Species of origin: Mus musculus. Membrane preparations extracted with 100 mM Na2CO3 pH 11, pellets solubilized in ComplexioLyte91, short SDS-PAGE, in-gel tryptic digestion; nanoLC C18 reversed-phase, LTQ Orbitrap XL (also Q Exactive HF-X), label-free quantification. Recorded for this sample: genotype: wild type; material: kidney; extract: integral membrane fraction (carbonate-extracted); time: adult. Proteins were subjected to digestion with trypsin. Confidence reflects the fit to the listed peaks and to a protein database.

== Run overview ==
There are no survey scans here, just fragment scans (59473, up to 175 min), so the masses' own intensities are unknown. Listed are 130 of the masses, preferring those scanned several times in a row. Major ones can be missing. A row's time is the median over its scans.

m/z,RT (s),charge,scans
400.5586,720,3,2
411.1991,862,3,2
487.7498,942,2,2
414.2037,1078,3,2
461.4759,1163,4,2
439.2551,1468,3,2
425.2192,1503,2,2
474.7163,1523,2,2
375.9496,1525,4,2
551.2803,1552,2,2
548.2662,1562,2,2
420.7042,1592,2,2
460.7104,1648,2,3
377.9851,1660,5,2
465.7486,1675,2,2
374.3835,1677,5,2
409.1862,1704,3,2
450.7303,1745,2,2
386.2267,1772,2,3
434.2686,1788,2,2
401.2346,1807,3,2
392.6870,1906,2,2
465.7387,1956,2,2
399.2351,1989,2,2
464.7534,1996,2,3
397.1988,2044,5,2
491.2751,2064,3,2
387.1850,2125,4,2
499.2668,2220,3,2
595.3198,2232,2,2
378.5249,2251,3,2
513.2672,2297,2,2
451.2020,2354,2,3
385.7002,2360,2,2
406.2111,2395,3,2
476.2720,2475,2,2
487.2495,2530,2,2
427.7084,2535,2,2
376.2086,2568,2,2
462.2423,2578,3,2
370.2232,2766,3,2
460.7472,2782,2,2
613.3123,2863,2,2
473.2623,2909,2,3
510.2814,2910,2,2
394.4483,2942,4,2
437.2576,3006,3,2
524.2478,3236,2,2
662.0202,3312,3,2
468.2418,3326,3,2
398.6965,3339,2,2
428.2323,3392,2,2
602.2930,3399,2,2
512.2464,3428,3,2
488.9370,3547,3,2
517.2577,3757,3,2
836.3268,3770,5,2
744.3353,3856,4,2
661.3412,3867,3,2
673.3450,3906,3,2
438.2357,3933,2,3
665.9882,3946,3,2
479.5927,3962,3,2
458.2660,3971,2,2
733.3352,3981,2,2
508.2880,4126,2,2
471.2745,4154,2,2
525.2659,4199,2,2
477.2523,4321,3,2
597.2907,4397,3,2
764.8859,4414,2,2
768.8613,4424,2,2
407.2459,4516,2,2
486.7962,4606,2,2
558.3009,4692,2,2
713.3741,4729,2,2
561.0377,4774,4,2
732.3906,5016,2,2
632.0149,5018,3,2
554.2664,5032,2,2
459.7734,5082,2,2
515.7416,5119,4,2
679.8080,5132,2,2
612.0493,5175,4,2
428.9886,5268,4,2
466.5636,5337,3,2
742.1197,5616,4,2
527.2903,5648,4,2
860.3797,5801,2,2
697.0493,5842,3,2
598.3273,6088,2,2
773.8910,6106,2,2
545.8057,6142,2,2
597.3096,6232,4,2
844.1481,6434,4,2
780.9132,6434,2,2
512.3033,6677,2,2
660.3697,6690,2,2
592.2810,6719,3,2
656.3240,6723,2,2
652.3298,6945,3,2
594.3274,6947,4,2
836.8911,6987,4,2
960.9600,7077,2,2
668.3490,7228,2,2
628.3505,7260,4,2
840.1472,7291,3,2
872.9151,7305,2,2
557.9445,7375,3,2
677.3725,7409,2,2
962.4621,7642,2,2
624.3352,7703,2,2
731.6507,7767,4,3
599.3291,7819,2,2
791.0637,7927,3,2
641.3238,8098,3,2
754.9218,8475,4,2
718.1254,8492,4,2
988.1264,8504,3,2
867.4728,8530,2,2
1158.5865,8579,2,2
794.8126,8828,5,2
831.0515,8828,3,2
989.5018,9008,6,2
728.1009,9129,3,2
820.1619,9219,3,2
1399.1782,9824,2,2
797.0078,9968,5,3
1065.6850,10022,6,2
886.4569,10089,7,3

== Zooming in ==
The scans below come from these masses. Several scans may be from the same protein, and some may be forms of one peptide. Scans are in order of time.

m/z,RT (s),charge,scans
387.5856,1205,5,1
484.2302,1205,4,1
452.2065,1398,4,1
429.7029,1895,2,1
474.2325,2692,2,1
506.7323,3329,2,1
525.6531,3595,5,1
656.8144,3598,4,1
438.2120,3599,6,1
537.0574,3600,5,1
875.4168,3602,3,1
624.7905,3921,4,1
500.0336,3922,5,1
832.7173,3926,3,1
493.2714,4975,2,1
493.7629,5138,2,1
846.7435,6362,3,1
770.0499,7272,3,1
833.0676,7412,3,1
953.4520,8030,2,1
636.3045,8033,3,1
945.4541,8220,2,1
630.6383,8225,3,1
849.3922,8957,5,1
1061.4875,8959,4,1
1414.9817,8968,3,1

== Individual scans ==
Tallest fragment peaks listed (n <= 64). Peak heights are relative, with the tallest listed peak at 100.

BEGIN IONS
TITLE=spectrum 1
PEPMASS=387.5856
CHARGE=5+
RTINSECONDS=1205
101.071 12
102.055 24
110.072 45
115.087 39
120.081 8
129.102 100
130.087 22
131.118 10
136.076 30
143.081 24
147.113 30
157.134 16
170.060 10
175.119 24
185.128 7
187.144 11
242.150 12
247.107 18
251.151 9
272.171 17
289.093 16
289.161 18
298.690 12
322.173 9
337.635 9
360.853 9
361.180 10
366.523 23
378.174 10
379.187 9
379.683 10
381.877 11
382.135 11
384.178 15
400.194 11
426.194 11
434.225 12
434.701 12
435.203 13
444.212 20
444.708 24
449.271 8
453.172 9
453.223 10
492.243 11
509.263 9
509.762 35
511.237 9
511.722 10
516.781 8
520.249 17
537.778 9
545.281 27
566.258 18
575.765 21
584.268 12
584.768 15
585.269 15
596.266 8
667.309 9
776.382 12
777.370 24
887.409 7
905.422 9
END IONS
Annotation: 147.113 (y1), 449.271 (y4), 434.225 (y8++), 520.249 (y10++), 584.768 (y11++), 596.266 (b5), 667.309 (b6), 129.102 (y1-H2O), 130.087 (y1-NH3), 575.765 (y11-H2O++), 187.144 (a2), 384.178 (prec-NH3^5), 382.135 (int HED), 453.172 (int HEDA), 102.055 (imm(E)), 110.072 (imm(H)), 585.269 (y11++ M+1)
Peptide: TIHEDAVEGDHSGHSSKK
Certainty: 90%
Source protein: V-type proton ATPase 116 kDa subunit a 4 (Atp6v0a4, Q920R6)

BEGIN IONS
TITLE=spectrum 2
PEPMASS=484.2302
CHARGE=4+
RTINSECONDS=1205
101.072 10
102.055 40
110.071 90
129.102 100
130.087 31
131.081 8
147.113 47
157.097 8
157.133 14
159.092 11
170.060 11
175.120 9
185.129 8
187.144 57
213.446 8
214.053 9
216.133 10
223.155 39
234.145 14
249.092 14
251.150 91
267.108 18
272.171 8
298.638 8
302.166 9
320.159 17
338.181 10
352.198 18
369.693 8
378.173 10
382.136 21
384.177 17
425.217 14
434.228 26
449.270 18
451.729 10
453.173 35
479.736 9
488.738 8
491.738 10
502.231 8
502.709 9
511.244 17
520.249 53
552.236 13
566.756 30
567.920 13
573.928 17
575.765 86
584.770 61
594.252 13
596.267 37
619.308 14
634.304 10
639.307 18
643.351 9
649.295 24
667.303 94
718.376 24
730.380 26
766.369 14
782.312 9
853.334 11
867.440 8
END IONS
The same neutral mass as scan 1, in a different charge state and at about the same time. Recurring here: scan 1's b5, b6, y1, y4, y8++, y10++ and y11++.
Annotation: 147.113 (y1), 449.270 (y4), 643.351 (y6), 730.380 (y7), 867.440 (y8), 434.228 (y8++), 491.738 (y9++), 520.249 (y10++), 584.770 (y11++), 634.304 (y12++), 573.928 (y16+++), 352.198 (b3), 596.267 (b5), 298.638 (b5++), 667.303 (b6), 766.369 (b7), 129.102 (y1-H2O), 130.087 (y1-NH3), 216.133 (y4-H2O++), 425.217 (y8-H2O++), 511.244 (y10-H2O++), 575.765 (y11-H2O++), 649.295 (b6-H2O), 187.144 (a2), 639.307 (a6), 223.155 (int IH-CO), 251.150 (int IH), 267.108 (int HE), 382.136 (int HED), 453.173 (int HEDA), 102.055 (imm(E)), 110.071 (imm(H))
Peptide: TIHEDAVEGDHSGHSSKK
Certainty: 99%
Source protein: V-type proton ATPase 116 kDa subunit a 4 (Atp6v0a4, Q920R6)

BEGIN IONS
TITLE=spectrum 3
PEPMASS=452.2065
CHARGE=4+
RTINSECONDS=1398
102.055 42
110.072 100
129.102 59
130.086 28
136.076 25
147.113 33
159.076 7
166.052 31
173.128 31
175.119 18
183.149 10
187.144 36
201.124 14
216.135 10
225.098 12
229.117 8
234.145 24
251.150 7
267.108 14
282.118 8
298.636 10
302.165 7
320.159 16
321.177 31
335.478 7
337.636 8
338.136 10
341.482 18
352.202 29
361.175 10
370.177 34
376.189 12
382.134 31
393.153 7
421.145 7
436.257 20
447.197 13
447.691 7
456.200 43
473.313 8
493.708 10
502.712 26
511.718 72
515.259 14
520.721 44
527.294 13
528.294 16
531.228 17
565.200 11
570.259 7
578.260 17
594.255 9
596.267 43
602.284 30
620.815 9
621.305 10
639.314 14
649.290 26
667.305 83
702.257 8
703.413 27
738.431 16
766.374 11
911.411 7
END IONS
Against scan 1, this peptide measures about 128.09 Da lighter. Shared peaks include that scan's b5, b6 and y1. Shifted by that mass, divided by the ion's charge: scan 1's y4 to 321.177 (y3 here), y8++ to 370.177 (y7++ here), y10++ to 456.200 (y9++ here), y11++ to 520.721 (y10++ here).
Annotation: 147.113 (y1), 234.145 (y2), 321.177 (y3), 515.259 (y5), 602.284 (y6), 370.177 (y7++), 456.200 (y9++), 520.721 (y10++), 570.259 (y11++), 531.228 (y15+++), 352.202 (b3), 596.267 (b5), 298.636 (b5++), 667.305 (b6), 766.374 (b7), 129.102 (y1-H2O), 130.086 (y1-NH3), 216.135 (y2-H2O), 361.175 (y7-H2O++), 447.197 (y9-H2O++), 447.691 (y9-NH3++), 511.718 (y10-H2O++), 578.260 (b5-H2O), 649.290 (b6-H2O), 187.144 (a2), 639.314 (a6), 201.124 (int VE-CO), 225.098 (int HS), 229.117 (int VE), 251.150 (int IH), 267.108 (int HE), 282.118 (int HSG), 382.134 (int HED), 102.055 (imm(E)), 110.072 (imm(H))
Peptide: TIHEDAVEGDHSGHSSK
Certainty: 99%
Source protein: V-type proton ATPase 116 kDa subunit a 4 (Atp6v0a4, Q920R6)

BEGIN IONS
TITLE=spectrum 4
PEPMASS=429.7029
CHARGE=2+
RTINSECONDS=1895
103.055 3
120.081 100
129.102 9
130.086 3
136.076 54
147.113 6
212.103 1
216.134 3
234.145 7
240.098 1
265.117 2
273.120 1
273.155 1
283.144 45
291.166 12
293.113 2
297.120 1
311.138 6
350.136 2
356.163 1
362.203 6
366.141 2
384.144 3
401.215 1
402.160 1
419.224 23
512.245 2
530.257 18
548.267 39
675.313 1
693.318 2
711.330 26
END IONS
Annotation: 147.113 (y1), 234.145 (y2), 291.166 (y3), 362.203 (y4), 419.224 (y5), 548.267 (y6), 711.330 (y7), 311.138 (b2), 129.102 (y1-H2O), 130.086 (y1-NH3), 216.134 (y2-H2O), 273.155 (y3-H2O), 401.215 (y5-H2O), 530.257 (y6-H2O), 693.318 (y7-H2O), 283.144 (a2), 265.117 (int YE-CO), 273.120 (int GAGS), 293.113 (int YE), 350.136 (int YEG), 120.081 (imm(F)), 136.076 (imm(Y))
Peptide: FYEGAGSK
Certainty: 99%
Source protein: V-type proton ATPase 116 kDa subunit a 4 (Atp6v0a4, Q920R6)

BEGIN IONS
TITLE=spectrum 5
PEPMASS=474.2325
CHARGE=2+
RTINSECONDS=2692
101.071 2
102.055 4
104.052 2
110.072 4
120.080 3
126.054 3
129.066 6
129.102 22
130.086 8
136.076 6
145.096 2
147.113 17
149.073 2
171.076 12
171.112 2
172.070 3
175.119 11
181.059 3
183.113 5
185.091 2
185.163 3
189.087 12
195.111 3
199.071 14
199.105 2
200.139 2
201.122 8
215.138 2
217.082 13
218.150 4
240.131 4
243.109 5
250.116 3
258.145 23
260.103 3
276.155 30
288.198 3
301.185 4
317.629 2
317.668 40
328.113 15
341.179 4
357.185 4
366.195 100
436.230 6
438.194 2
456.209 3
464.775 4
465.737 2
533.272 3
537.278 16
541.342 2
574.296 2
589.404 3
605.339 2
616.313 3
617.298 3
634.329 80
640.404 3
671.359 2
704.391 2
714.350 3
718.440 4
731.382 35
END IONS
Annotation: 175.119 (y1), 436.230 (y3), 537.278 (y4), 634.329 (y5), 317.668 (y5++), 731.382 (y6), 366.195 (y6++), 217.082 (b2), 616.313 (y5-H2O), 617.298 (y5-NH3), 714.350 (y6-NH3), 199.071 (b2-H2O), 189.087 (a2), 195.111 (int PP), 120.080 (imm(F))
Peptide: TDPPTFNR
Certainty: 99%
Source protein: V-type proton ATPase 116 kDa subunit a 4 (Atp6v0a4, Q920R6)

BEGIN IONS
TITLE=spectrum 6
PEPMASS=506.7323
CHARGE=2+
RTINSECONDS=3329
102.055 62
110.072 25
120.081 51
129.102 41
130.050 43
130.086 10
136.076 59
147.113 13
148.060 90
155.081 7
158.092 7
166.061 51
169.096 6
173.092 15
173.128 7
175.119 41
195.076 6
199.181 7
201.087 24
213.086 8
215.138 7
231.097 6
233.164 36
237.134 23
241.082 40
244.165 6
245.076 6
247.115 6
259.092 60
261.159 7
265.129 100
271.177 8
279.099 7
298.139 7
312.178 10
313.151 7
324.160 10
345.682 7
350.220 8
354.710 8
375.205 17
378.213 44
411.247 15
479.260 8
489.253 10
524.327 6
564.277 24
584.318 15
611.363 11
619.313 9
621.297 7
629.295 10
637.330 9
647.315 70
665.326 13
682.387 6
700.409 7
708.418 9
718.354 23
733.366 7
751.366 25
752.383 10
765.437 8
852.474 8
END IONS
Annotation: 148.060 (y1), 166.061 (b1), 265.129 (b2), 378.213 (b3), 564.277 (b5), 665.326 (b6), 130.050 (y1-H2O), 259.092 (y2-H2O), 647.315 (b6-H2O), 324.160 (b6-H2O++), 718.354 (b7-H2O), 237.134 (a2), 350.220 (a3), 637.330 (a6), 155.081 (int TA-H2O), 173.092 (int TA), 201.087 (int AE), 102.055 (imm(E)), 110.072 (imm(H))
Peptide: (+27.99)-HVLEGTAEE
Certainty: 90%
Source protein: V-type proton ATPase 116 kDa subunit a 4 (Atp6v0a4, Q920R6)

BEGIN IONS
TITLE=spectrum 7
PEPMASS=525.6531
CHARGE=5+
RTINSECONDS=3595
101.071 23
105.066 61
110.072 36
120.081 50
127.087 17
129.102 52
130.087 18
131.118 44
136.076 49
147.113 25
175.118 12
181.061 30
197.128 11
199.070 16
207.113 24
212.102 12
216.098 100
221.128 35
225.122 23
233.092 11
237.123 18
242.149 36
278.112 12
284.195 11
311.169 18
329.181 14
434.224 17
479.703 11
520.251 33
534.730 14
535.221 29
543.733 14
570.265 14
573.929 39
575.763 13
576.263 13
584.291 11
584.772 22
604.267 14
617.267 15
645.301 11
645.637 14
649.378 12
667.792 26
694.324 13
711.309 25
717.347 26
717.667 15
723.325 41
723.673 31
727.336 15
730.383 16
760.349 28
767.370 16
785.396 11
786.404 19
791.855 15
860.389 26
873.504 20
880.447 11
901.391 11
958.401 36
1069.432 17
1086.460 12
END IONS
Compared with scan 2, the neutral mass is about 690.34 Da heavier. Recurring here: that scan's y1, y7, y8++, y10++, y11++ and y16+++.
Annotation: 147.113 (y1), 730.383 (y7), 434.224 (y8++), 520.251 (y10++), 584.772 (y11++), 727.336 (y14++), 791.855 (y15++), 860.389 (y16++), 573.929 (y16+++), 645.301 (y18+++), 694.324 (y19+++), 723.325 (y20+++), 216.098 (b2), 329.181 (b3), 129.102 (y1-H2O), 130.087 (y1-NH3), 575.763 (y11-H2O++), 576.263 (y11-NH3++), 199.070 (b2-NH3), 311.169 (b3-H2O), 101.071 (imm(Q)), 110.072 (imm(H)), 120.081 (imm(F)), 645.637 (y18+++ M+1)
Peptide: SQLQSFTIHEDAVEGDHSGHSSKK
Certainty: 99%
Source protein: V-type proton ATPase 116 kDa subunit a 4 (Atp6v0a4, Q920R6)

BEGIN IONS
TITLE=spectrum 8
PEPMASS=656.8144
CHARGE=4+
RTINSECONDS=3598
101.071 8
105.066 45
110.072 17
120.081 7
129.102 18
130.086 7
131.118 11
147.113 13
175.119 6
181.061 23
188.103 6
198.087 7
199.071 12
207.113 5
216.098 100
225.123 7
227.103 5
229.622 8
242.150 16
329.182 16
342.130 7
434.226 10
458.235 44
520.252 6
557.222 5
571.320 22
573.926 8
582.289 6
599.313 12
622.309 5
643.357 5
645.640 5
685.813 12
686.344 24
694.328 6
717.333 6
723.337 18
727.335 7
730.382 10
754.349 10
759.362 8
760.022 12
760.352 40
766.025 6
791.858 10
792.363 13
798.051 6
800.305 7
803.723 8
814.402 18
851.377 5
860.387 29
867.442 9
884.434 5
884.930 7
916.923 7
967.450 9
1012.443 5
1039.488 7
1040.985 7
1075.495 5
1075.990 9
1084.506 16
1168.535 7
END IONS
The same neutral mass as scan 7, in a different charge state and at about the same time. Recurring here: that scan's y8++, y10++, y14++, y15++, y16++, y16+++, y19+++ and y20+++.
Annotation: 147.113 (y1), 643.357 (y6), 730.382 (y7), 867.442 (y8), 434.226 (y8++), 1039.488 (y10), 520.252 (y10++), 1168.535 (y11), 727.335 (y14++), 791.858 (y15++), 860.387 (y16++), 573.926 (y16+++), 916.923 (y17++), 967.450 (y18++), 1040.985 (y19++), 694.328 (y19+++), 1084.506 (y20++), 723.337 (y20+++), 766.025 (y21+++), 803.723 (y22+++), 216.098 (b2), 329.182 (b3), 129.102 (y1-H2O), 130.086 (y1-NH3), 851.377 (y16-H2O++), 1075.495 (y20-H2O++), 1075.990 (y20-NH3++), 198.087 (b2-H2O), 199.071 (b2-NH3), 188.103 (a2), 242.150 (int QL), 101.071 (imm(Q)), 110.072 (imm(H)), 120.081 (imm(F)), 792.363 (y15++ M+1)
Peptide: SQLQSFTIHEDAVEGDHSGHSSKK
Certainty: 99%
Source protein: V-type proton ATPase 116 kDa subunit a 4 (Atp6v0a4, Q920R6)
Likely co-fragmented peptide: VGVSQQPEDSQQDLPGER/3 at m/z 656.98, with 175.119 (y1), 458.235 (y4), 571.320 (y5), 599.313 (b6), 686.344 (y6), 814.402 (y7)

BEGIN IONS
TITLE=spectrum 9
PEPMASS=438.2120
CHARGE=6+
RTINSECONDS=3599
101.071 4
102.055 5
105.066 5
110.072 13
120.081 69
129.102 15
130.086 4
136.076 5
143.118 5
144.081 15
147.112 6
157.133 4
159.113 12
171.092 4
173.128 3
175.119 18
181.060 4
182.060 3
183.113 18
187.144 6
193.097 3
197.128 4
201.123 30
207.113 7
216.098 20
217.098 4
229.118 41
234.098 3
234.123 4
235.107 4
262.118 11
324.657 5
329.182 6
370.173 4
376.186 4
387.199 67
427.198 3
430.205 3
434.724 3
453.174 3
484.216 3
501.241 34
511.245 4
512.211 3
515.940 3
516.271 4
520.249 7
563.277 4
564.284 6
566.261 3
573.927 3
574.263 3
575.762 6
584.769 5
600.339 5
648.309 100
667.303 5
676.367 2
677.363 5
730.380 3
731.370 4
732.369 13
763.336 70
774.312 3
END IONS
Same neutral mass as scan 8, in a different charge state and at about the same time. The peaks in common include that scan's b2, b3, y1, y7, y10++ and y16+++.
Annotation: 147.112 (y1), 730.380 (y7), 520.249 (y10++), 584.769 (y11++), 573.927 (y16+++), 216.098 (b2), 329.182 (b3), 129.102 (y1-H2O), 130.086 (y1-NH3), 511.245 (y10-H2O++), 575.762 (y11-H2O++), 101.071 (imm(Q)), 102.055 (imm(E)), 110.072 (imm(H)), 120.081 (imm(F)), 574.263 (y16+++ M+1)
Peptide: SQLQSFTIHEDAVEGDHSGHSSKK
Certainty: 90%
Source protein: V-type proton ATPase 116 kDa subunit a 4 (Atp6v0a4, Q920R6)

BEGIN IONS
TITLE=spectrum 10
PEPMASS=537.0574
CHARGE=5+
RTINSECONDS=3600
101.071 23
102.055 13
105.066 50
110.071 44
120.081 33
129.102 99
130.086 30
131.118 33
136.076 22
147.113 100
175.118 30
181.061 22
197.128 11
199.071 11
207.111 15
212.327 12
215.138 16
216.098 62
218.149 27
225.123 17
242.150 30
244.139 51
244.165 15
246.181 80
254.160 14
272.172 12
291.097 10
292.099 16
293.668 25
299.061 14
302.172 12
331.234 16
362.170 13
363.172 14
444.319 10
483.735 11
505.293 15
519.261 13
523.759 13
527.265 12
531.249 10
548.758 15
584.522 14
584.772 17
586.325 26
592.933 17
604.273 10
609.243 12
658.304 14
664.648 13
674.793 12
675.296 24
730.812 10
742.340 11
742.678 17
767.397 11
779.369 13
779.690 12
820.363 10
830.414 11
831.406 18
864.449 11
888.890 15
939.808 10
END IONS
Annotation: 147.113 (y1), 586.325 (y5), 293.668 (y5++), 548.758 (y10++), 820.363 (y15++), 888.890 (y16++), 592.933 (y16+++), 742.340 (y20+++), 216.098 (b2), 129.102 (y1-H2O), 130.086 (y1-NH3), 604.273 (y11-H2O++), 199.071 (b2-NH3), 101.071 (imm(Q)), 102.055 (imm(E)), 110.071 (imm(H)), 120.081 (imm(F)), 742.678 (y20+++ M+1)
Peptide: SQLQSFTIHEDAVEGDH(+57.02)SGHSSKK
Certainty: 25%
Other possibilities: SQLQSFTIHEDAVEGD(+57.02)HSGHSSKK, 5%; something unlisted, 70%
Source protein: V-type proton ATPase 116 kDa subunit a 4 (Atp6v0a4, Q920R6), if the peptide is right

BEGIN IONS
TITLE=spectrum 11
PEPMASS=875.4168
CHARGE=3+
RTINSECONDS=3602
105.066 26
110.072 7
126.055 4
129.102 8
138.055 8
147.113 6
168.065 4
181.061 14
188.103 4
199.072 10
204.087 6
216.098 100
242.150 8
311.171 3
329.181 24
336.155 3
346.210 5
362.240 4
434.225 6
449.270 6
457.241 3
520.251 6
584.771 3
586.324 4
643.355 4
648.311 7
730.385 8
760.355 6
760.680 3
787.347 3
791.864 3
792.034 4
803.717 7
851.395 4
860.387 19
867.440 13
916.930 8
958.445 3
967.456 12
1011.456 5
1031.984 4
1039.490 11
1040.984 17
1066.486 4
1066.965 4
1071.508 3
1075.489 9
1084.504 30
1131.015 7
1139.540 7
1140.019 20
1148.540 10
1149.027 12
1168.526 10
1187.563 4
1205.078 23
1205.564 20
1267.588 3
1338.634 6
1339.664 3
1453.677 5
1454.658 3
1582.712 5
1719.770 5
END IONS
Same neutral mass as scan 8, at another charge and at about the same time. The peaks in common include that scan's y11, y15++, y16++, y17++, y18++, y19++, y20++ and y22+++.
Annotation: 147.113 (y1), 362.240 (y3), 449.270 (y4), 586.324 (y5), 643.355 (y6), 730.385 (y7), 867.440 (y8), 434.225 (y8++), 1039.490 (y10), 520.251 (y10++), 1168.526 (y11), 584.771 (y11++), 1267.588 (y12), 1338.634 (y13), 1453.677 (y14), 1582.712 (y15), 791.864 (y15++), 1719.770 (y16), 860.387 (y16++), 916.930 (y17++), 967.456 (y18++), 1040.984 (y19++), 1084.504 (y20++), 1148.540 (y21++), 1205.078 (y22++), 803.717 (y22+++), 216.098 (b2), 329.181 (b3), 457.241 (b4), 129.102 (y1-H2O), 851.395 (y16-H2O++), 958.445 (y18-H2O++), 1031.984 (y19-H2O++), 1075.489 (y20-H2O++), 1139.540 (y21-H2O++), 1140.019 (y21-NH3++), 199.072 (b2-NH3), 311.171 (b3-H2O), 1011.456 (b19-NH3++), 188.103 (a2), 242.150 (int QL), 336.155 (int SFT), 110.072 (imm(H))
Peptide: SQLQSFTIHEDAVEGDHSGHSSKK
Certainty: 99%
Source protein: V-type proton ATPase 116 kDa subunit a 4 (Atp6v0a4, Q920R6)

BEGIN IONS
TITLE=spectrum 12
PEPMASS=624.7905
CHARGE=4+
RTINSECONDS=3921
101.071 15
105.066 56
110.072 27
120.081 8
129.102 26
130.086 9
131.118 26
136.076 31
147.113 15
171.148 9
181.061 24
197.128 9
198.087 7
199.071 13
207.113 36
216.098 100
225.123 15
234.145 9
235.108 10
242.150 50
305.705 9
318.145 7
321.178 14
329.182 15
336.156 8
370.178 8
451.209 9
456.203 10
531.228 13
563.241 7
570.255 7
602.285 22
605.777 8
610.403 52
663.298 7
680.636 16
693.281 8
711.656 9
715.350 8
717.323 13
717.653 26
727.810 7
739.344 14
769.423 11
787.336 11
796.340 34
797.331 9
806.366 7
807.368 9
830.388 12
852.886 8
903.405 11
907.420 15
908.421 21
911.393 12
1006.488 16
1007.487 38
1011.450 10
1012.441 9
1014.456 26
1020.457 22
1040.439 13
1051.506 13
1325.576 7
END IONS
Against scan 9, this peptide measures about 128.10 Da lighter. The peaks in common include that scan's b2, b3 and y1. Moved by the same mass, divided by the ion's charge: scan 9's y7 to 602.285 (y6 here), y10++ to 456.203 (y9++ here), y16+++ to 531.228 (y15+++ here).
Annotation: 147.113 (y1), 234.145 (y2), 321.178 (y3), 602.285 (y6), 739.344 (y7), 370.178 (y7++), 911.393 (y9), 456.203 (y9++), 1040.439 (y10), 570.255 (y11++), 605.777 (y12++), 1325.576 (y13), 663.298 (y13++), 727.810 (y14++), 796.340 (y15++), 531.228 (y15+++), 852.886 (y16++), 903.405 (y17++), 1020.457 (y19++), 680.636 (y19+++), 216.098 (b2), 329.182 (b3), 129.102 (y1-H2O), 130.086 (y1-NH3), 787.336 (y15-H2O++), 198.087 (b2-H2O), 199.071 (b2-NH3), 1011.450 (b19-NH3++), 207.113 (int SF-CO), 235.108 (int SF), 242.150 (int QL), 318.145 (int SFT-H2O), 336.156 (int SFT), 101.071 (imm(Q)), 110.072 (imm(H)), 120.081 (imm(F))
Peptide: SQLQSFTIHEDAVEGDHSGHSSK
Certainty: 99%
Source protein: V-type proton ATPase 116 kDa subunit a 4 (Atp6v0a4, Q920R6)

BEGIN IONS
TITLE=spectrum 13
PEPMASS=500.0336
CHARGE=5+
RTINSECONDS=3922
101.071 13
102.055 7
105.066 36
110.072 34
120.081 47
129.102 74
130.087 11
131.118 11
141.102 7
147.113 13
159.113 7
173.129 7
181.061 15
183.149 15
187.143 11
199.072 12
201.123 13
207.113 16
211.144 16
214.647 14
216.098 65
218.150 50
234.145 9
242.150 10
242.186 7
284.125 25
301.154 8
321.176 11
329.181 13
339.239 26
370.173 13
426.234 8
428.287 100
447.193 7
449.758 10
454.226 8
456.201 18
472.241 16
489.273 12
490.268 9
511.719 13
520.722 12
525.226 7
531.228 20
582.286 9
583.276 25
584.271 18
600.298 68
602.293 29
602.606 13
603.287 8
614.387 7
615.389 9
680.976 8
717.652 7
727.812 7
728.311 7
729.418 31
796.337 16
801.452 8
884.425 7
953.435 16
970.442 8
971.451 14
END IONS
Same neutral mass as scan 12, at another charge and at about the same time. Recurring here: that scan's y2, y3, y6, y7++, y9++, y14++, y15++ and y15+++.
Annotation: 147.113 (y1), 234.145 (y2), 321.176 (y3), 602.293 (y6), 370.173 (y7++), 456.201 (y9++), 520.722 (y10++), 727.812 (y14++), 796.337 (y15++), 531.228 (y15+++), 602.606 (y17+++), 216.098 (b2), 329.181 (b3), 129.102 (y1-H2O), 130.087 (y1-NH3), 584.271 (y6-H2O), 447.193 (y9-H2O++), 511.719 (y10-H2O++), 199.072 (b2-NH3), 101.071 (imm(Q)), 102.055 (imm(E)), 110.072 (imm(H)), 120.081 (imm(F)), 728.311 (y14++ M+1)
Peptide: SQLQSFTIHEDAVEGDHSGHSSK
Certainty: 99%
Source protein: V-type proton ATPase 116 kDa subunit a 4 (Atp6v0a4, Q920R6)

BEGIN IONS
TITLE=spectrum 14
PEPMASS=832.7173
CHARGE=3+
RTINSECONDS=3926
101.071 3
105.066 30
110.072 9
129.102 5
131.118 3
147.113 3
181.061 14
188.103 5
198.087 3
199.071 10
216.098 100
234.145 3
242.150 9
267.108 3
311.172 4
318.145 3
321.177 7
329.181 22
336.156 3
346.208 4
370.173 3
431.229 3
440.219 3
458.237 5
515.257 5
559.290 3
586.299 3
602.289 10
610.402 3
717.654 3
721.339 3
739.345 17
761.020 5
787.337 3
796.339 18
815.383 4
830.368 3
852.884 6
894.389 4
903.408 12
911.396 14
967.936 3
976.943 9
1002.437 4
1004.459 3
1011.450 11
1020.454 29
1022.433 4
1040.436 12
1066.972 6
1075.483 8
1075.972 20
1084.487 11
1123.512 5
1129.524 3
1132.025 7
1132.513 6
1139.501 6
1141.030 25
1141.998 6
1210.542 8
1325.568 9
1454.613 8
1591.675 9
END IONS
The same neutral mass as scan 13, at another charge and at about the same time. The peaks in common include that scan's b2, b3, y1, y2, y3, y6, y7++ and y15++.
Annotation: 147.113 (y1), 234.145 (y2), 321.177 (y3), 458.237 (y4), 515.257 (y5), 602.289 (y6), 739.345 (y7), 370.173 (y7++), 911.396 (y9), 1040.436 (y10), 1139.501 (y11), 1210.542 (y12), 1325.568 (y13), 1454.613 (y14), 1591.675 (y15), 796.339 (y15++), 852.884 (y16++), 903.408 (y17++), 976.943 (y18++), 1020.454 (y19++), 1084.487 (y20++), 1141.030 (y21++), 761.020 (y21+++), 216.098 (b2), 329.181 (b3), 129.102 (y1-H2O), 721.339 (y7-H2O), 1022.433 (y10-H2O), 787.337 (y15-H2O++), 894.389 (y17-H2O++), 967.936 (y18-H2O++), 1075.483 (y20-H2O++), 1075.972 (y20-NH3++), 1132.513 (y21-NH3++), 198.087 (b2-H2O), 199.071 (b2-NH3), 311.172 (b3-H2O), 440.219 (b4-NH3), 1011.450 (b19-NH3++), 188.103 (a2), 242.150 (int QL), 267.108 (int HE), 318.145 (int SFT-H2O), 336.156 (int SFT), 101.071 (imm(Q)), 110.072 (imm(H))
Peptide: SQLQSFTIHEDAVEGDHSGHSSK
Certainty: 99%
Source protein: V-type proton ATPase 116 kDa subunit a 4 (Atp6v0a4, Q920R6)

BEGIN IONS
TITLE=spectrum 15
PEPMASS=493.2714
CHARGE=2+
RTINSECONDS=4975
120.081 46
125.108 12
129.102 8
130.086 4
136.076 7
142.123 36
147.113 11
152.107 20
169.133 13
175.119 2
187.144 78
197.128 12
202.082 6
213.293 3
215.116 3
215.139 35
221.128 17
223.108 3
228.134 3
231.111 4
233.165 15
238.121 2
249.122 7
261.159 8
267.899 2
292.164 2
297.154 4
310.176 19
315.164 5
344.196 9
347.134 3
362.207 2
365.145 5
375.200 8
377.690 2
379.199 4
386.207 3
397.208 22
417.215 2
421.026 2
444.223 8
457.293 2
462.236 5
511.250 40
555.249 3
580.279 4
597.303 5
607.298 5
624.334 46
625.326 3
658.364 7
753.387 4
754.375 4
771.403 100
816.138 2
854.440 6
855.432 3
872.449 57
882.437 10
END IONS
Annotation: 147.113 (y1), 310.176 (y2), 397.208 (y3), 511.250 (y4), 624.334 (y5), 771.403 (y6), 386.207 (y6++), 872.449 (y7), 215.139 (b2), 362.207 (b3), 129.102 (y1-H2O), 130.086 (y1-NH3), 292.164 (y2-H2O), 379.199 (y3-H2O), 753.387 (y6-H2O), 754.375 (y6-NH3), 377.690 (y6-NH3++), 854.440 (y7-H2O), 855.432 (y7-NH3), 197.128 (b2-H2O), 344.196 (b3-H2O), 187.144 (a2), 202.082 (int NS), 221.128 (int TF-CO), 228.134 (int LN), 231.111 (int TF-H2O), 233.165 (int FL-CO), 249.122 (int TF), 261.159 (int FL), 297.154 (int LNS-H2O), 315.164 (int LNS), 347.134 (int NSY-H2O), 365.145 (int NSY), 375.200 (int FLN), 462.236 (int FLNS), 120.081 (imm(F)), 136.076 (imm(Y))
Peptide: LTFLNSYK
Certainty: 99%
Source protein: V-type proton ATPase 116 kDa subunit a 4 (Atp6v0a4, Q920R6)

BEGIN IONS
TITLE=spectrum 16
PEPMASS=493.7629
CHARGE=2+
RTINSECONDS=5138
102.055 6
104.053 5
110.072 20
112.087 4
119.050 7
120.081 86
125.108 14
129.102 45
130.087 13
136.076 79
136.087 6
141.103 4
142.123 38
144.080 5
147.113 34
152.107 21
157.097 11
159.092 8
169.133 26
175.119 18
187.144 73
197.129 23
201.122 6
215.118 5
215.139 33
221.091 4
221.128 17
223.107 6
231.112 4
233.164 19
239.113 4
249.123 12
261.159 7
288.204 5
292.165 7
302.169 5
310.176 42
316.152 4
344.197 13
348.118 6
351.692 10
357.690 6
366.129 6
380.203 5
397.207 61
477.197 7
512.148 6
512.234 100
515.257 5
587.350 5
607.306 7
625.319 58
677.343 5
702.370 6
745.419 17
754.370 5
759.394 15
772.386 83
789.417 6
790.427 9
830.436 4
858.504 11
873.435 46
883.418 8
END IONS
Compared with scan 15, this peptide measures about 0.98 Da heavier. Recurring here: that scan's b2, y1, y2 and y3. Moved by the same mass: scan 15's y4 to 512.234, y5 to 625.319, y6 to 772.386, y7 to 873.435.
Annotation: 147.113 (y1), 310.176 (y2), 397.207 (y3), 512.234 (y4), 625.319 (y5), 772.386 (y6), 873.435 (y7), 215.139 (b2), 677.343 (b6), 129.102 (y1-H2O), 130.087 (y1-NH3), 292.165 (y2-H2O), 607.306 (y5-H2O), 754.370 (y6-H2O), 197.129 (b2-H2O), 344.197 (b3-H2O), 187.144 (a2), 221.128 (int TF-CO), 231.112 (int TF-H2O), 233.164 (int FL-CO), 249.123 (int TF), 261.159 (int FL), 316.152 (int LN(+0.98)S), 348.118 (int N(+0.98)SY-H2O), 366.129 (int N(+0.98)SY), 120.081 (imm(F)), 136.076 (imm(Y))
Peptide: LTFLN(+0.98)SYK
Certainty: 99%
Source protein: V-type proton ATPase 116 kDa subunit a 4 (Atp6v0a4, Q920R6)

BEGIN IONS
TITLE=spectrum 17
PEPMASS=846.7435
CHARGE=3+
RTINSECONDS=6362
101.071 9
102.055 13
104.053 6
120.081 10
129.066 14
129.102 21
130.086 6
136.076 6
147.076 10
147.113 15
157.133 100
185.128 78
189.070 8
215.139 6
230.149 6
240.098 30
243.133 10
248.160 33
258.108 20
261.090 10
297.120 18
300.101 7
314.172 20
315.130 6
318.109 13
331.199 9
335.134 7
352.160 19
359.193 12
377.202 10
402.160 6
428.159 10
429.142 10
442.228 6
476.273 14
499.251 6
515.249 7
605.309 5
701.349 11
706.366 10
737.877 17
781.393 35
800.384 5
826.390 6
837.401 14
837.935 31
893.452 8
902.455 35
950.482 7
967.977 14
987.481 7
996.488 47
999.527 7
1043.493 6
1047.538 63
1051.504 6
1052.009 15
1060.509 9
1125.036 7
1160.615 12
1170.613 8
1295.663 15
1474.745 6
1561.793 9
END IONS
Annotation: no ion series assigned
Peptide: not identified

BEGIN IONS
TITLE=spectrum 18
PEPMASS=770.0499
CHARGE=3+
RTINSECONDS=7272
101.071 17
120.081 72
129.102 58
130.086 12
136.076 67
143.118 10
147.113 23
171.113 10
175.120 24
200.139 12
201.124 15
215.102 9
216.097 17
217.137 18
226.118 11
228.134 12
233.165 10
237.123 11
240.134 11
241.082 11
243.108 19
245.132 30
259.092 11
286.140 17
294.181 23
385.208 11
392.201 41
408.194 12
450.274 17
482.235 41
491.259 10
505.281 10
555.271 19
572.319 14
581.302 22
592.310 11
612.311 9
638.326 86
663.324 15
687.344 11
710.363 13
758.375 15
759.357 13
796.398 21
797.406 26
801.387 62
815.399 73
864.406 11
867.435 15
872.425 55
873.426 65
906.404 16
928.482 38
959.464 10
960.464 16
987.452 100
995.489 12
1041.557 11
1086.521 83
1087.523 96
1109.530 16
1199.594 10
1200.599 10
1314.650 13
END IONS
Annotation: 175.120 (y1), 482.235 (y4), 581.302 (y5), 638.326 (y6), 801.387 (y7), 872.425 (y8), 987.452 (y9), 1086.521 (y10), 1199.594 (y11), 216.097 (b2), 491.259 (b4), 592.310 (b5), 867.435 (b8), 995.489 (b9), 1109.530 (b10), 555.271 (b10++), 200.139 (int NI-CO), 215.102 (int VD), 228.134 (int NI), 243.108 (int QN), 286.140 (int VDA), 101.071 (imm(Q)), 120.081 (imm(F)), 136.076 (imm(Y)), 1087.523 (y10 M+1), 1200.599 (y11 M+1)
Peptide: TNKFTAGFQNIVDAYGVGSYR
Certainty: 99%
Source protein: V-type proton ATPase 116 kDa subunit a 4 (Atp6v0a4, Q920R6)

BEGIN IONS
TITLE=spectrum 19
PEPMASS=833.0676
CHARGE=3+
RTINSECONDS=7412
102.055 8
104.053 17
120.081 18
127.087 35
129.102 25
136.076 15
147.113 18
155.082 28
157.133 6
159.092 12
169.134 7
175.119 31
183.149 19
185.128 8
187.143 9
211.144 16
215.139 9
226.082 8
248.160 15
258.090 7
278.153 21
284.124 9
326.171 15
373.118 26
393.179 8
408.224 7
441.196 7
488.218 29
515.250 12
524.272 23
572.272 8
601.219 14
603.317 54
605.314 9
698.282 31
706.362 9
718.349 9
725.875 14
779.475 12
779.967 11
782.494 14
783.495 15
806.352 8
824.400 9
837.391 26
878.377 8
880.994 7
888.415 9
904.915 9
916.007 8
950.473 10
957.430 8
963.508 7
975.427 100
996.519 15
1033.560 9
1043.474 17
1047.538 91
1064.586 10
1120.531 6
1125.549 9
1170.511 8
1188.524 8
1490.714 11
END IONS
Annotation: 147.113 (y1), 248.160 (y2), 605.314 (y5), 706.362 (y6), 837.391 (y7), 950.473 (y8), 1047.538 (y9), 524.272 (y9++), 185.128 (b2), 888.415 (b8), 129.102 (y1-H2O), 957.430 (b9-H2O), 1188.524 (b12-H2O), 157.133 (a2), 572.272 (int PIMTE), 102.055 (imm(E)), 104.053 (imm(M))
Peptide: ALEQGM(+15.99)ELSGSSMIPIMTEVETK
Certainty: 90%
Source protein: V-type proton ATPase 116 kDa subunit a 4 (Atp6v0a4, Q920R6)
Likely co-fragmented peptide: GPPGVEDAEDKC(+57.02)ENIITIENGIPC(+57.02)DPLDMK/4 at m/z 832.39, with 155.082 (b2), 278.153 (y2), 393.179 (y3), 408.224 (b5), 603.317 (y5), 878.377 (y7), 975.427 (y8)

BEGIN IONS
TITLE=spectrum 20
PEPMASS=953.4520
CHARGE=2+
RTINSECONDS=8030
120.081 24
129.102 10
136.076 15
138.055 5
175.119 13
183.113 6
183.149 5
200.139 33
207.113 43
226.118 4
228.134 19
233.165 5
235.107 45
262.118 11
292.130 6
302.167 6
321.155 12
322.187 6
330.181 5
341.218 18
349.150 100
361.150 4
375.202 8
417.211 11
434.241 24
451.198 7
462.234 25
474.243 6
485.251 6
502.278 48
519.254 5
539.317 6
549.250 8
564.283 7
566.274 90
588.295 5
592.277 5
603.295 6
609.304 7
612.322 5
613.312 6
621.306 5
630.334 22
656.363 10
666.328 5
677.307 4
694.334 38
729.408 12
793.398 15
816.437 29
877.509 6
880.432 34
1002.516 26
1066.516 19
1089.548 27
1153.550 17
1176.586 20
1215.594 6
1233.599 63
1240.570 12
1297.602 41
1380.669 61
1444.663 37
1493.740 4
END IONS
Annotation: 175.119 (y1), 322.187 (y2), 566.274 (y4), 694.334 (y5), 793.398 (y6), 880.432 (y7), 1066.516 (y8), 1153.550 (y9), 1240.570 (y10), 1297.602 (y11), 1444.663 (y12), 235.107 (b2), 349.150 (b3), 462.234 (b4), 609.304 (b5), 666.328 (b6), 502.278 (y4-CH4SO), 549.250 (y4-NH3), 630.334 (y5-CH4SO), 677.307 (y5-NH3), 729.408 (y6-CH4SO), 816.437 (y7-CH4SO), 1002.516 (y8-CH4SO), 1089.548 (y9-CH4SO), 1176.586 (y10-CH4SO), 1233.599 (y11-CH4SO), 1380.669 (y12-CH4SO), 592.277 (b5-NH3), 207.113 (a2), 321.155 (a3), 434.241 (a4), 200.139 (int NI-CO), 226.118 (int QP), 228.134 (int NI), 262.118 (int FN), 292.130 (int FGS), 361.150 (int SSW), 375.202 (int FNI), 120.081 (imm(F))
Peptide: SFNIFGSSWSVQPM(+15.99)FR
Certainty: 99%
Source protein: V-type proton ATPase 116 kDa subunit a 4 (Atp6v0a4, Q920R6)

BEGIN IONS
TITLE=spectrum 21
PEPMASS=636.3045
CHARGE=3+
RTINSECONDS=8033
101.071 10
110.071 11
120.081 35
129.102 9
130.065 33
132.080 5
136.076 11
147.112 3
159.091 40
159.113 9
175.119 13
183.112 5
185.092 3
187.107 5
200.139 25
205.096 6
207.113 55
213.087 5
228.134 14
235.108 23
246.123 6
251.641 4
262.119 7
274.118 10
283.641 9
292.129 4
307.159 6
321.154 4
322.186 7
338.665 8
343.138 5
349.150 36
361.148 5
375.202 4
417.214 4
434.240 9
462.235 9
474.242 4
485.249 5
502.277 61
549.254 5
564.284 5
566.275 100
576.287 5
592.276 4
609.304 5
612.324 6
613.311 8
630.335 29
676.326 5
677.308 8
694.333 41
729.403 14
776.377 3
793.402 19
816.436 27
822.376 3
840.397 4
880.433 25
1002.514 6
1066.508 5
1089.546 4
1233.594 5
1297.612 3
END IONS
Annotation: 175.119 (y1), 322.186 (y2), 566.275 (y4), 283.641 (y4++), 694.333 (y5), 793.402 (y6), 880.433 (y7), 1066.508 (y8), 235.108 (b2), 349.150 (b3), 462.235 (b4), 609.304 (b5), 502.277 (y4-CH4SO), 549.254 (y4-NH3), 251.641 (y4-CH4SO++), 630.335 (y5-CH4SO), 677.308 (y5-NH3), 729.403 (y6-CH4SO), 776.377 (y6-NH3), 816.436 (y7-CH4SO), 1002.514 (y8-CH4SO), 1089.546 (y9-CH4SO), 1233.594 (y11-CH4SO), 592.276 (b5-NH3), 822.376 (b8-H2O), 207.113 (a2), 321.154 (a3), 434.240 (a4), 159.113 (int SV-CO), 187.107 (int SV), 200.139 (int NI-CO), 205.096 (int FG), 228.134 (int NI), 246.123 (int SW-CO), 262.119 (int FN), 274.118 (int SW), 292.129 (int FGS), 343.138 (int SSW-H2O), 361.148 (int SSW), 375.202 (int FNI), 101.071 (imm(Q)), 120.081 (imm(F)), 159.091 (imm(W))
Peptide: SFNIFGSSWSVQPM(+15.99)FR isolated at M+1
Certainty: 75%
Other possibilities: SFNIFGSSWSVQP(+15.99)MFR isolated at M+1, 25%
Source protein: V-type proton ATPase 116 kDa subunit a 4 (Atp6v0a4, Q920R6)

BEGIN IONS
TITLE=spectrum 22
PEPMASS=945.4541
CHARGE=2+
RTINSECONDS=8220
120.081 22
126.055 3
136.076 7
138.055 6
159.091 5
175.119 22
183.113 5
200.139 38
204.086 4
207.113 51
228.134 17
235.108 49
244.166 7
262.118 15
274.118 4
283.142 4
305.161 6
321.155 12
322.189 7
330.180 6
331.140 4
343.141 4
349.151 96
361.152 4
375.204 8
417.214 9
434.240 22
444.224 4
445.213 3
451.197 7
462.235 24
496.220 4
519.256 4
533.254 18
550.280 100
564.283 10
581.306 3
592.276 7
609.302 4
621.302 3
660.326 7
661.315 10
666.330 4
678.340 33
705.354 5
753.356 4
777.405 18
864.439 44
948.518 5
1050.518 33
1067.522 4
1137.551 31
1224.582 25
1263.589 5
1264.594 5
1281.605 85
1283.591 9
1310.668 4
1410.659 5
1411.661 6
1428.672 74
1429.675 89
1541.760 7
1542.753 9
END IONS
Relative to scan 20, the neutral mass is about 16.00 Da lighter. Shared peaks include scan 20's b2, b3, b4, b5, b6, y1 and y2. Moved by the same mass: that scan's y4 to 550.280, y5 to 678.340, y6 to 777.405, y7 to 864.439, y8 to 1050.518.
Annotation: 175.119 (y1), 322.189 (y2), 550.280 (y4), 678.340 (y5), 777.405 (y6), 864.439 (y7), 1050.518 (y8), 1137.551 (y9), 1224.582 (y10), 1281.605 (y11), 1428.672 (y12), 1541.760 (y13), 235.108 (b2), 349.151 (b3), 462.235 (b4), 609.302 (b5), 666.330 (b6), 753.356 (b7), 305.161 (y2-NH3), 533.254 (y4-NH3), 661.315 (y5-NH3), 1263.589 (y11-H2O), 1410.659 (y12-H2O), 331.140 (b3-H2O), 444.224 (b4-H2O), 592.276 (b5-NH3), 207.113 (a2), 321.155 (a3), 434.240 (a4), 581.306 (a5), 200.139 (int NI-CO), 228.134 (int NI), 262.118 (int FN), 274.118 (int SW), 343.141 (int SSW-H2O), 361.152 (int SSW), 375.204 (int FNI), 120.081 (imm(F)), 159.091 (imm(W)), 1264.594 (y11-H2O M+1), 1411.661 (y12-H2O M+1), 1429.675 (y12 M+1), 1542.753 (y13 M+1)
Peptide: SFNIFGSSWSVQPMFR
Certainty: 99%
Source protein: V-type proton ATPase 116 kDa subunit a 4 (Atp6v0a4, Q920R6)

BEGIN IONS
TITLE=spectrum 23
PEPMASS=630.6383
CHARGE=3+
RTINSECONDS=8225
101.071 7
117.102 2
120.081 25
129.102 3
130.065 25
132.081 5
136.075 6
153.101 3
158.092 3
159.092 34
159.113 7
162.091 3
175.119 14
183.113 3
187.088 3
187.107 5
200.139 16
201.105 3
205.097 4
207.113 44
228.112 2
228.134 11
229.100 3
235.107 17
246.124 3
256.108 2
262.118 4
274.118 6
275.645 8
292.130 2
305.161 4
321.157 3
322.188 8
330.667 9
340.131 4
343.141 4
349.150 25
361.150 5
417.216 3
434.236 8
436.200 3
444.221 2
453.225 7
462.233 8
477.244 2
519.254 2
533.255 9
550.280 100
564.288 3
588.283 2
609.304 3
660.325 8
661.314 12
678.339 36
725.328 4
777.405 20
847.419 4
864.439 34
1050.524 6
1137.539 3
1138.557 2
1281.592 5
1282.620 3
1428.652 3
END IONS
The same neutral mass as scan 22, in a different charge state and at about the same time. The peaks in common include scan 22's y2, y4, y5, y6, y7, y8, y9 and y11.
Annotation: 175.119 (y1), 322.188 (y2), 453.225 (y3), 550.280 (y4), 275.645 (y4++), 678.339 (y5), 777.405 (y6), 864.439 (y7), 1050.524 (y8), 1137.539 (y9), 1281.592 (y11), 235.107 (b2), 349.150 (b3), 462.233 (b4), 609.304 (b5), 158.092 (y1-NH3), 305.161 (y2-NH3), 436.200 (y3-NH3), 533.255 (y4-NH3), 661.314 (y5-NH3), 847.419 (y7-NH3), 444.221 (b4-H2O), 207.113 (a2), 321.157 (a3), 434.236 (a4), 159.113 (int SV-CO), 187.107 (int SV), 200.139 (int NI-CO), 201.105 (int PM-CO), 205.097 (int FG), 228.134 (int NI), 229.100 (int PM), 246.124 (int SW-CO), 256.108 (int SW-H2O), 262.118 (int FN), 274.118 (int SW), 292.130 (int FGS), 343.141 (int SSW-H2O), 361.150 (int SSW), 101.071 (imm(Q)), 120.081 (imm(F)), 159.092 (imm(W))
Peptide: SFNIFGSSWSVQPMFR
Certainty: 99%
Source protein: V-type proton ATPase 116 kDa subunit a 4 (Atp6v0a4, Q920R6)

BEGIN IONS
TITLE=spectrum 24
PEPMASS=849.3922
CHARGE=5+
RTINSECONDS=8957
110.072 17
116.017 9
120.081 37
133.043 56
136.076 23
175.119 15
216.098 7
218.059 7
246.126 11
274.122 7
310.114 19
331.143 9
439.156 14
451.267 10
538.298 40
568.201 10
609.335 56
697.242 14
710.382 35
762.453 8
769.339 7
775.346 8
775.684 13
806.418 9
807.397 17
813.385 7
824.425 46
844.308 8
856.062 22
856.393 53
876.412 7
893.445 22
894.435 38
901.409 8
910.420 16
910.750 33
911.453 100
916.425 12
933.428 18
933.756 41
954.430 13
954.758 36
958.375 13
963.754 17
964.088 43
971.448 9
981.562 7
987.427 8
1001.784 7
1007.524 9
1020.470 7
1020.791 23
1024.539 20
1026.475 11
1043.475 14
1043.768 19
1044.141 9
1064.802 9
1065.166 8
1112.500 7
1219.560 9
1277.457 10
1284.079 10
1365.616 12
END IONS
Annotation: 175.119 (y1), 451.267 (y3), 538.298 (y4), 609.335 (y5), 710.382 (y6), 824.425 (y7), 911.453 (y8), 1024.539 (y9), 310.114 (b3), 439.156 (b4), 568.201 (b5), 697.242 (b6), 844.308 (b7), 1277.457 (b11), 1043.475 (b18++), 775.346 (b20+++), 856.062 (b22+++), 910.420 (b23+++), 963.754 (b24+++), 806.418 (y7-H2O), 807.397 (y7-NH3), 893.445 (y8-H2O), 894.435 (y8-NH3), 1007.524 (y9-NH3), 216.098 (int NT), 218.059 (int GC(+57.02)), 246.126 (int C(+57.02)L-CO), 274.122 (int C(+57.02)L), 331.143 (int C(+57.02)LG), 110.072 (imm(H)), 120.081 (imm(F)), 133.043 (imm(C(cam))), 136.076 (imm(Y)), 775.684 (b20+++ M+1), 856.393 (b22+++ M+1), 910.750 (b23+++ M+1), 964.088 (b24+++ M+1)
Peptide: DGHEEEFNFGDIFVHQAIHTIEYC(+57.02)LGC(+57.02)ISNTASYLR
Certainty: 99%
Source protein: V-type proton ATPase 116 kDa subunit a 4 (Atp6v0a4, Q920R6)

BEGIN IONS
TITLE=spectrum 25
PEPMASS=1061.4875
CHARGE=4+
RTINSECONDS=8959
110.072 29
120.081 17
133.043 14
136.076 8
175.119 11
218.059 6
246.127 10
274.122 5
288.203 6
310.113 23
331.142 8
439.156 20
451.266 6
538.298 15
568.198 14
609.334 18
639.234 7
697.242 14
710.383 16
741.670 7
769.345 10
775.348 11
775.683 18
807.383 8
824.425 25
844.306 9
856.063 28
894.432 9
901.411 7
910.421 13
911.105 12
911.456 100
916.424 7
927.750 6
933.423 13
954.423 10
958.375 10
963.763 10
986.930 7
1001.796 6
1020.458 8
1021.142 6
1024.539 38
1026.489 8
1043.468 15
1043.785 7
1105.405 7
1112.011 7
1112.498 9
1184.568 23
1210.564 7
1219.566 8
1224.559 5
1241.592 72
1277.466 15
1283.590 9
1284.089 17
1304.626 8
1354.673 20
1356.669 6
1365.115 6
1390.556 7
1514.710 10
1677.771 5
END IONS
The same neutral mass as scan 24, in a different charge state and at about the same time. Recurring here: scan 24's y1, y3, y4, y5, y6, y7, y8 and y9.
Annotation: 175.119 (y1), 288.203 (y2), 451.266 (y3), 538.298 (y4), 609.334 (y5), 710.383 (y6), 824.425 (y7), 911.456 (y8), 1024.539 (y9), 1184.568 (y10), 1241.592 (y11), 1354.673 (y12), 1514.710 (y13), 1677.771 (y14), 310.113 (b3), 439.156 (b4), 568.198 (b5), 697.242 (b6), 844.306 (b7), 1277.466 (b11), 639.234 (b11++), 1390.556 (b12), 986.930 (b17++), 1043.468 (b18++), 741.670 (b19+++), 775.348 (b20+++), 1283.590 (b22++), 856.063 (b22+++), 1365.115 (b23++), 910.421 (b23+++), 963.763 (b24+++), 1020.458 (b26+++), 894.432 (y8-NH3), 1224.559 (y11-NH3), 218.059 (int GC(+57.02)), 246.127 (int C(+57.02)L-CO), 274.122 (int C(+57.02)L), 331.142 (int C(+57.02)LG), 110.072 (imm(H)), 120.081 (imm(F)), 133.043 (imm(C(cam))), 136.076 (imm(Y)), 775.683 (b20+++ M+1), 1284.089 (b22++ M+1)
Peptide: DGHEEEFNFGDIFVHQAIHTIEYC(+57.02)LGC(+57.02)ISNTASYLR
Certainty: 99%
Source protein: V-type proton ATPase 116 kDa subunit a 4 (Atp6v0a4, Q920R6)

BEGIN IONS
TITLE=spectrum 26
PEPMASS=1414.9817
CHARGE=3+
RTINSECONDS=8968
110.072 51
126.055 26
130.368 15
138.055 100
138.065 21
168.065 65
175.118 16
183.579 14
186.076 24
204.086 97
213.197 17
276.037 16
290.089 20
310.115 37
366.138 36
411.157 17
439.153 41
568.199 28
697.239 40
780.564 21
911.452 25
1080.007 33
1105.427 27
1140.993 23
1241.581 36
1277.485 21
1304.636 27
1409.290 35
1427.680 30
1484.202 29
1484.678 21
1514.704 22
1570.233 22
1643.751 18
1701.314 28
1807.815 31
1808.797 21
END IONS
The same neutral mass as scan 24, in a different charge state and at about the same time. The peaks in common include that scan's b3, b4, b5, b6, b11, y1 and y8.
Annotation: 175.118 (y1), 911.452 (y8), 1241.581 (y11), 1514.704 (y13), 310.115 (b3), 439.153 (b4), 568.199 (b5), 697.239 (b6), 1105.427 (b9), 1277.485 (b11), 1808.797 (b31-H2O++), 1409.290 (prec-NH3+++), 110.072 (imm(H))
Peptide: DGHEEEFNFGDIFVHQAIHTIEYC(+57.02)LGC(+57.02)ISNTASYLR
Certainty: 90%
Source protein: V-type proton ATPase 116 kDa subunit a 4 (Atp6v0a4, Q920R6)

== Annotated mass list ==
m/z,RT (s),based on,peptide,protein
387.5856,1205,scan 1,TIHEDAVEGDHSGHSSKK,Atp6v0a4
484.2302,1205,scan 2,TIHEDAVEGDHSGHSSKK,Atp6v0a4
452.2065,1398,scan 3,TIHEDAVEGDHSGHSSK,Atp6v0a4
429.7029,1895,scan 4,FYEGAGSK,Atp6v0a4
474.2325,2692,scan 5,TDPPTFNR,Atp6v0a4
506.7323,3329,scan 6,(+27.99)-HVLEGTAEE,Atp6v0a4
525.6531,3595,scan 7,SQLQSFTIHEDAVEGDHSGHSSKK,Atp6v0a4
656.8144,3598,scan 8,SQLQSFTIHEDAVEGDHSGHSSKK,Atp6v0a4
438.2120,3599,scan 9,SQLQSFTIHEDAVEGDHSGHSSKK,Atp6v0a4
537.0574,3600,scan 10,SQLQSFTIHEDAVEGDH(+57.02)SGHSSKK (only a guess),"Atp6v0a4, if the peptide is right"
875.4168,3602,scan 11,SQLQSFTIHEDAVEGDHSGHSSKK,Atp6v0a4
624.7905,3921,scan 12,SQLQSFTIHEDAVEGDHSGHSSK,Atp6v0a4
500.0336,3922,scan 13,SQLQSFTIHEDAVEGDHSGHSSK,Atp6v0a4
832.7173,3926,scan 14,SQLQSFTIHEDAVEGDHSGHSSK,Atp6v0a4
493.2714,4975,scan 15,LTFLNSYK,Atp6v0a4
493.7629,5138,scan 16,LTFLN(+0.98)SYK,Atp6v0a4
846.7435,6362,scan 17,unknown,-
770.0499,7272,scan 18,TNKFTAGFQNIVDAYGVGSYR,Atp6v0a4
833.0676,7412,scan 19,ALEQGM(+15.99)ELSGSSMIPIMTEVETK,Atp6v0a4
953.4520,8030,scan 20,SFNIFGSSWSVQPM(+15.99)FR,Atp6v0a4
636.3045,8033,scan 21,SFNIFGSSWSVQPM(+15.99)FR isolated at M+1 (site uncertain),Atp6v0a4
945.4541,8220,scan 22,SFNIFGSSWSVQPMFR,Atp6v0a4
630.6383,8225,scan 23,SFNIFGSSWSVQPMFR,Atp6v0a4
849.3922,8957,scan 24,DGHEEEFNFGDIFVHQAIHTIEYC(+57.02)LGC(+57.02)ISNTASYLR,Atp6v0a4
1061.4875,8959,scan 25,DGHEEEFNFGDIFVHQAIHTIEYC(+57.02)LGC(+57.02)ISNTASYLR,Atp6v0a4
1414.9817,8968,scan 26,DGHEEEFNFGDIFVHQAIHTIEYC(+57.02)LGC(+57.02)ISNTASYLR,Atp6v0a4

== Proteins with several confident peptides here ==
- Scans 1, 2, 3, 4, 5, 6, 7, 8, 9, 11, 12, 13, 14, 15, 16, 18, 19, 20, 21, 22, 23, 24, 25 and 26: 12 peptides of V-type proton ATPase 116 kDa subunit a 4 (Atp6v0a4, Q920R6). These scans cover residues 338-389, 473-488, 533-540, 669-692, 701-736, 810-817 and 825-833 of its 833 residues. Scan 10 may belong here too.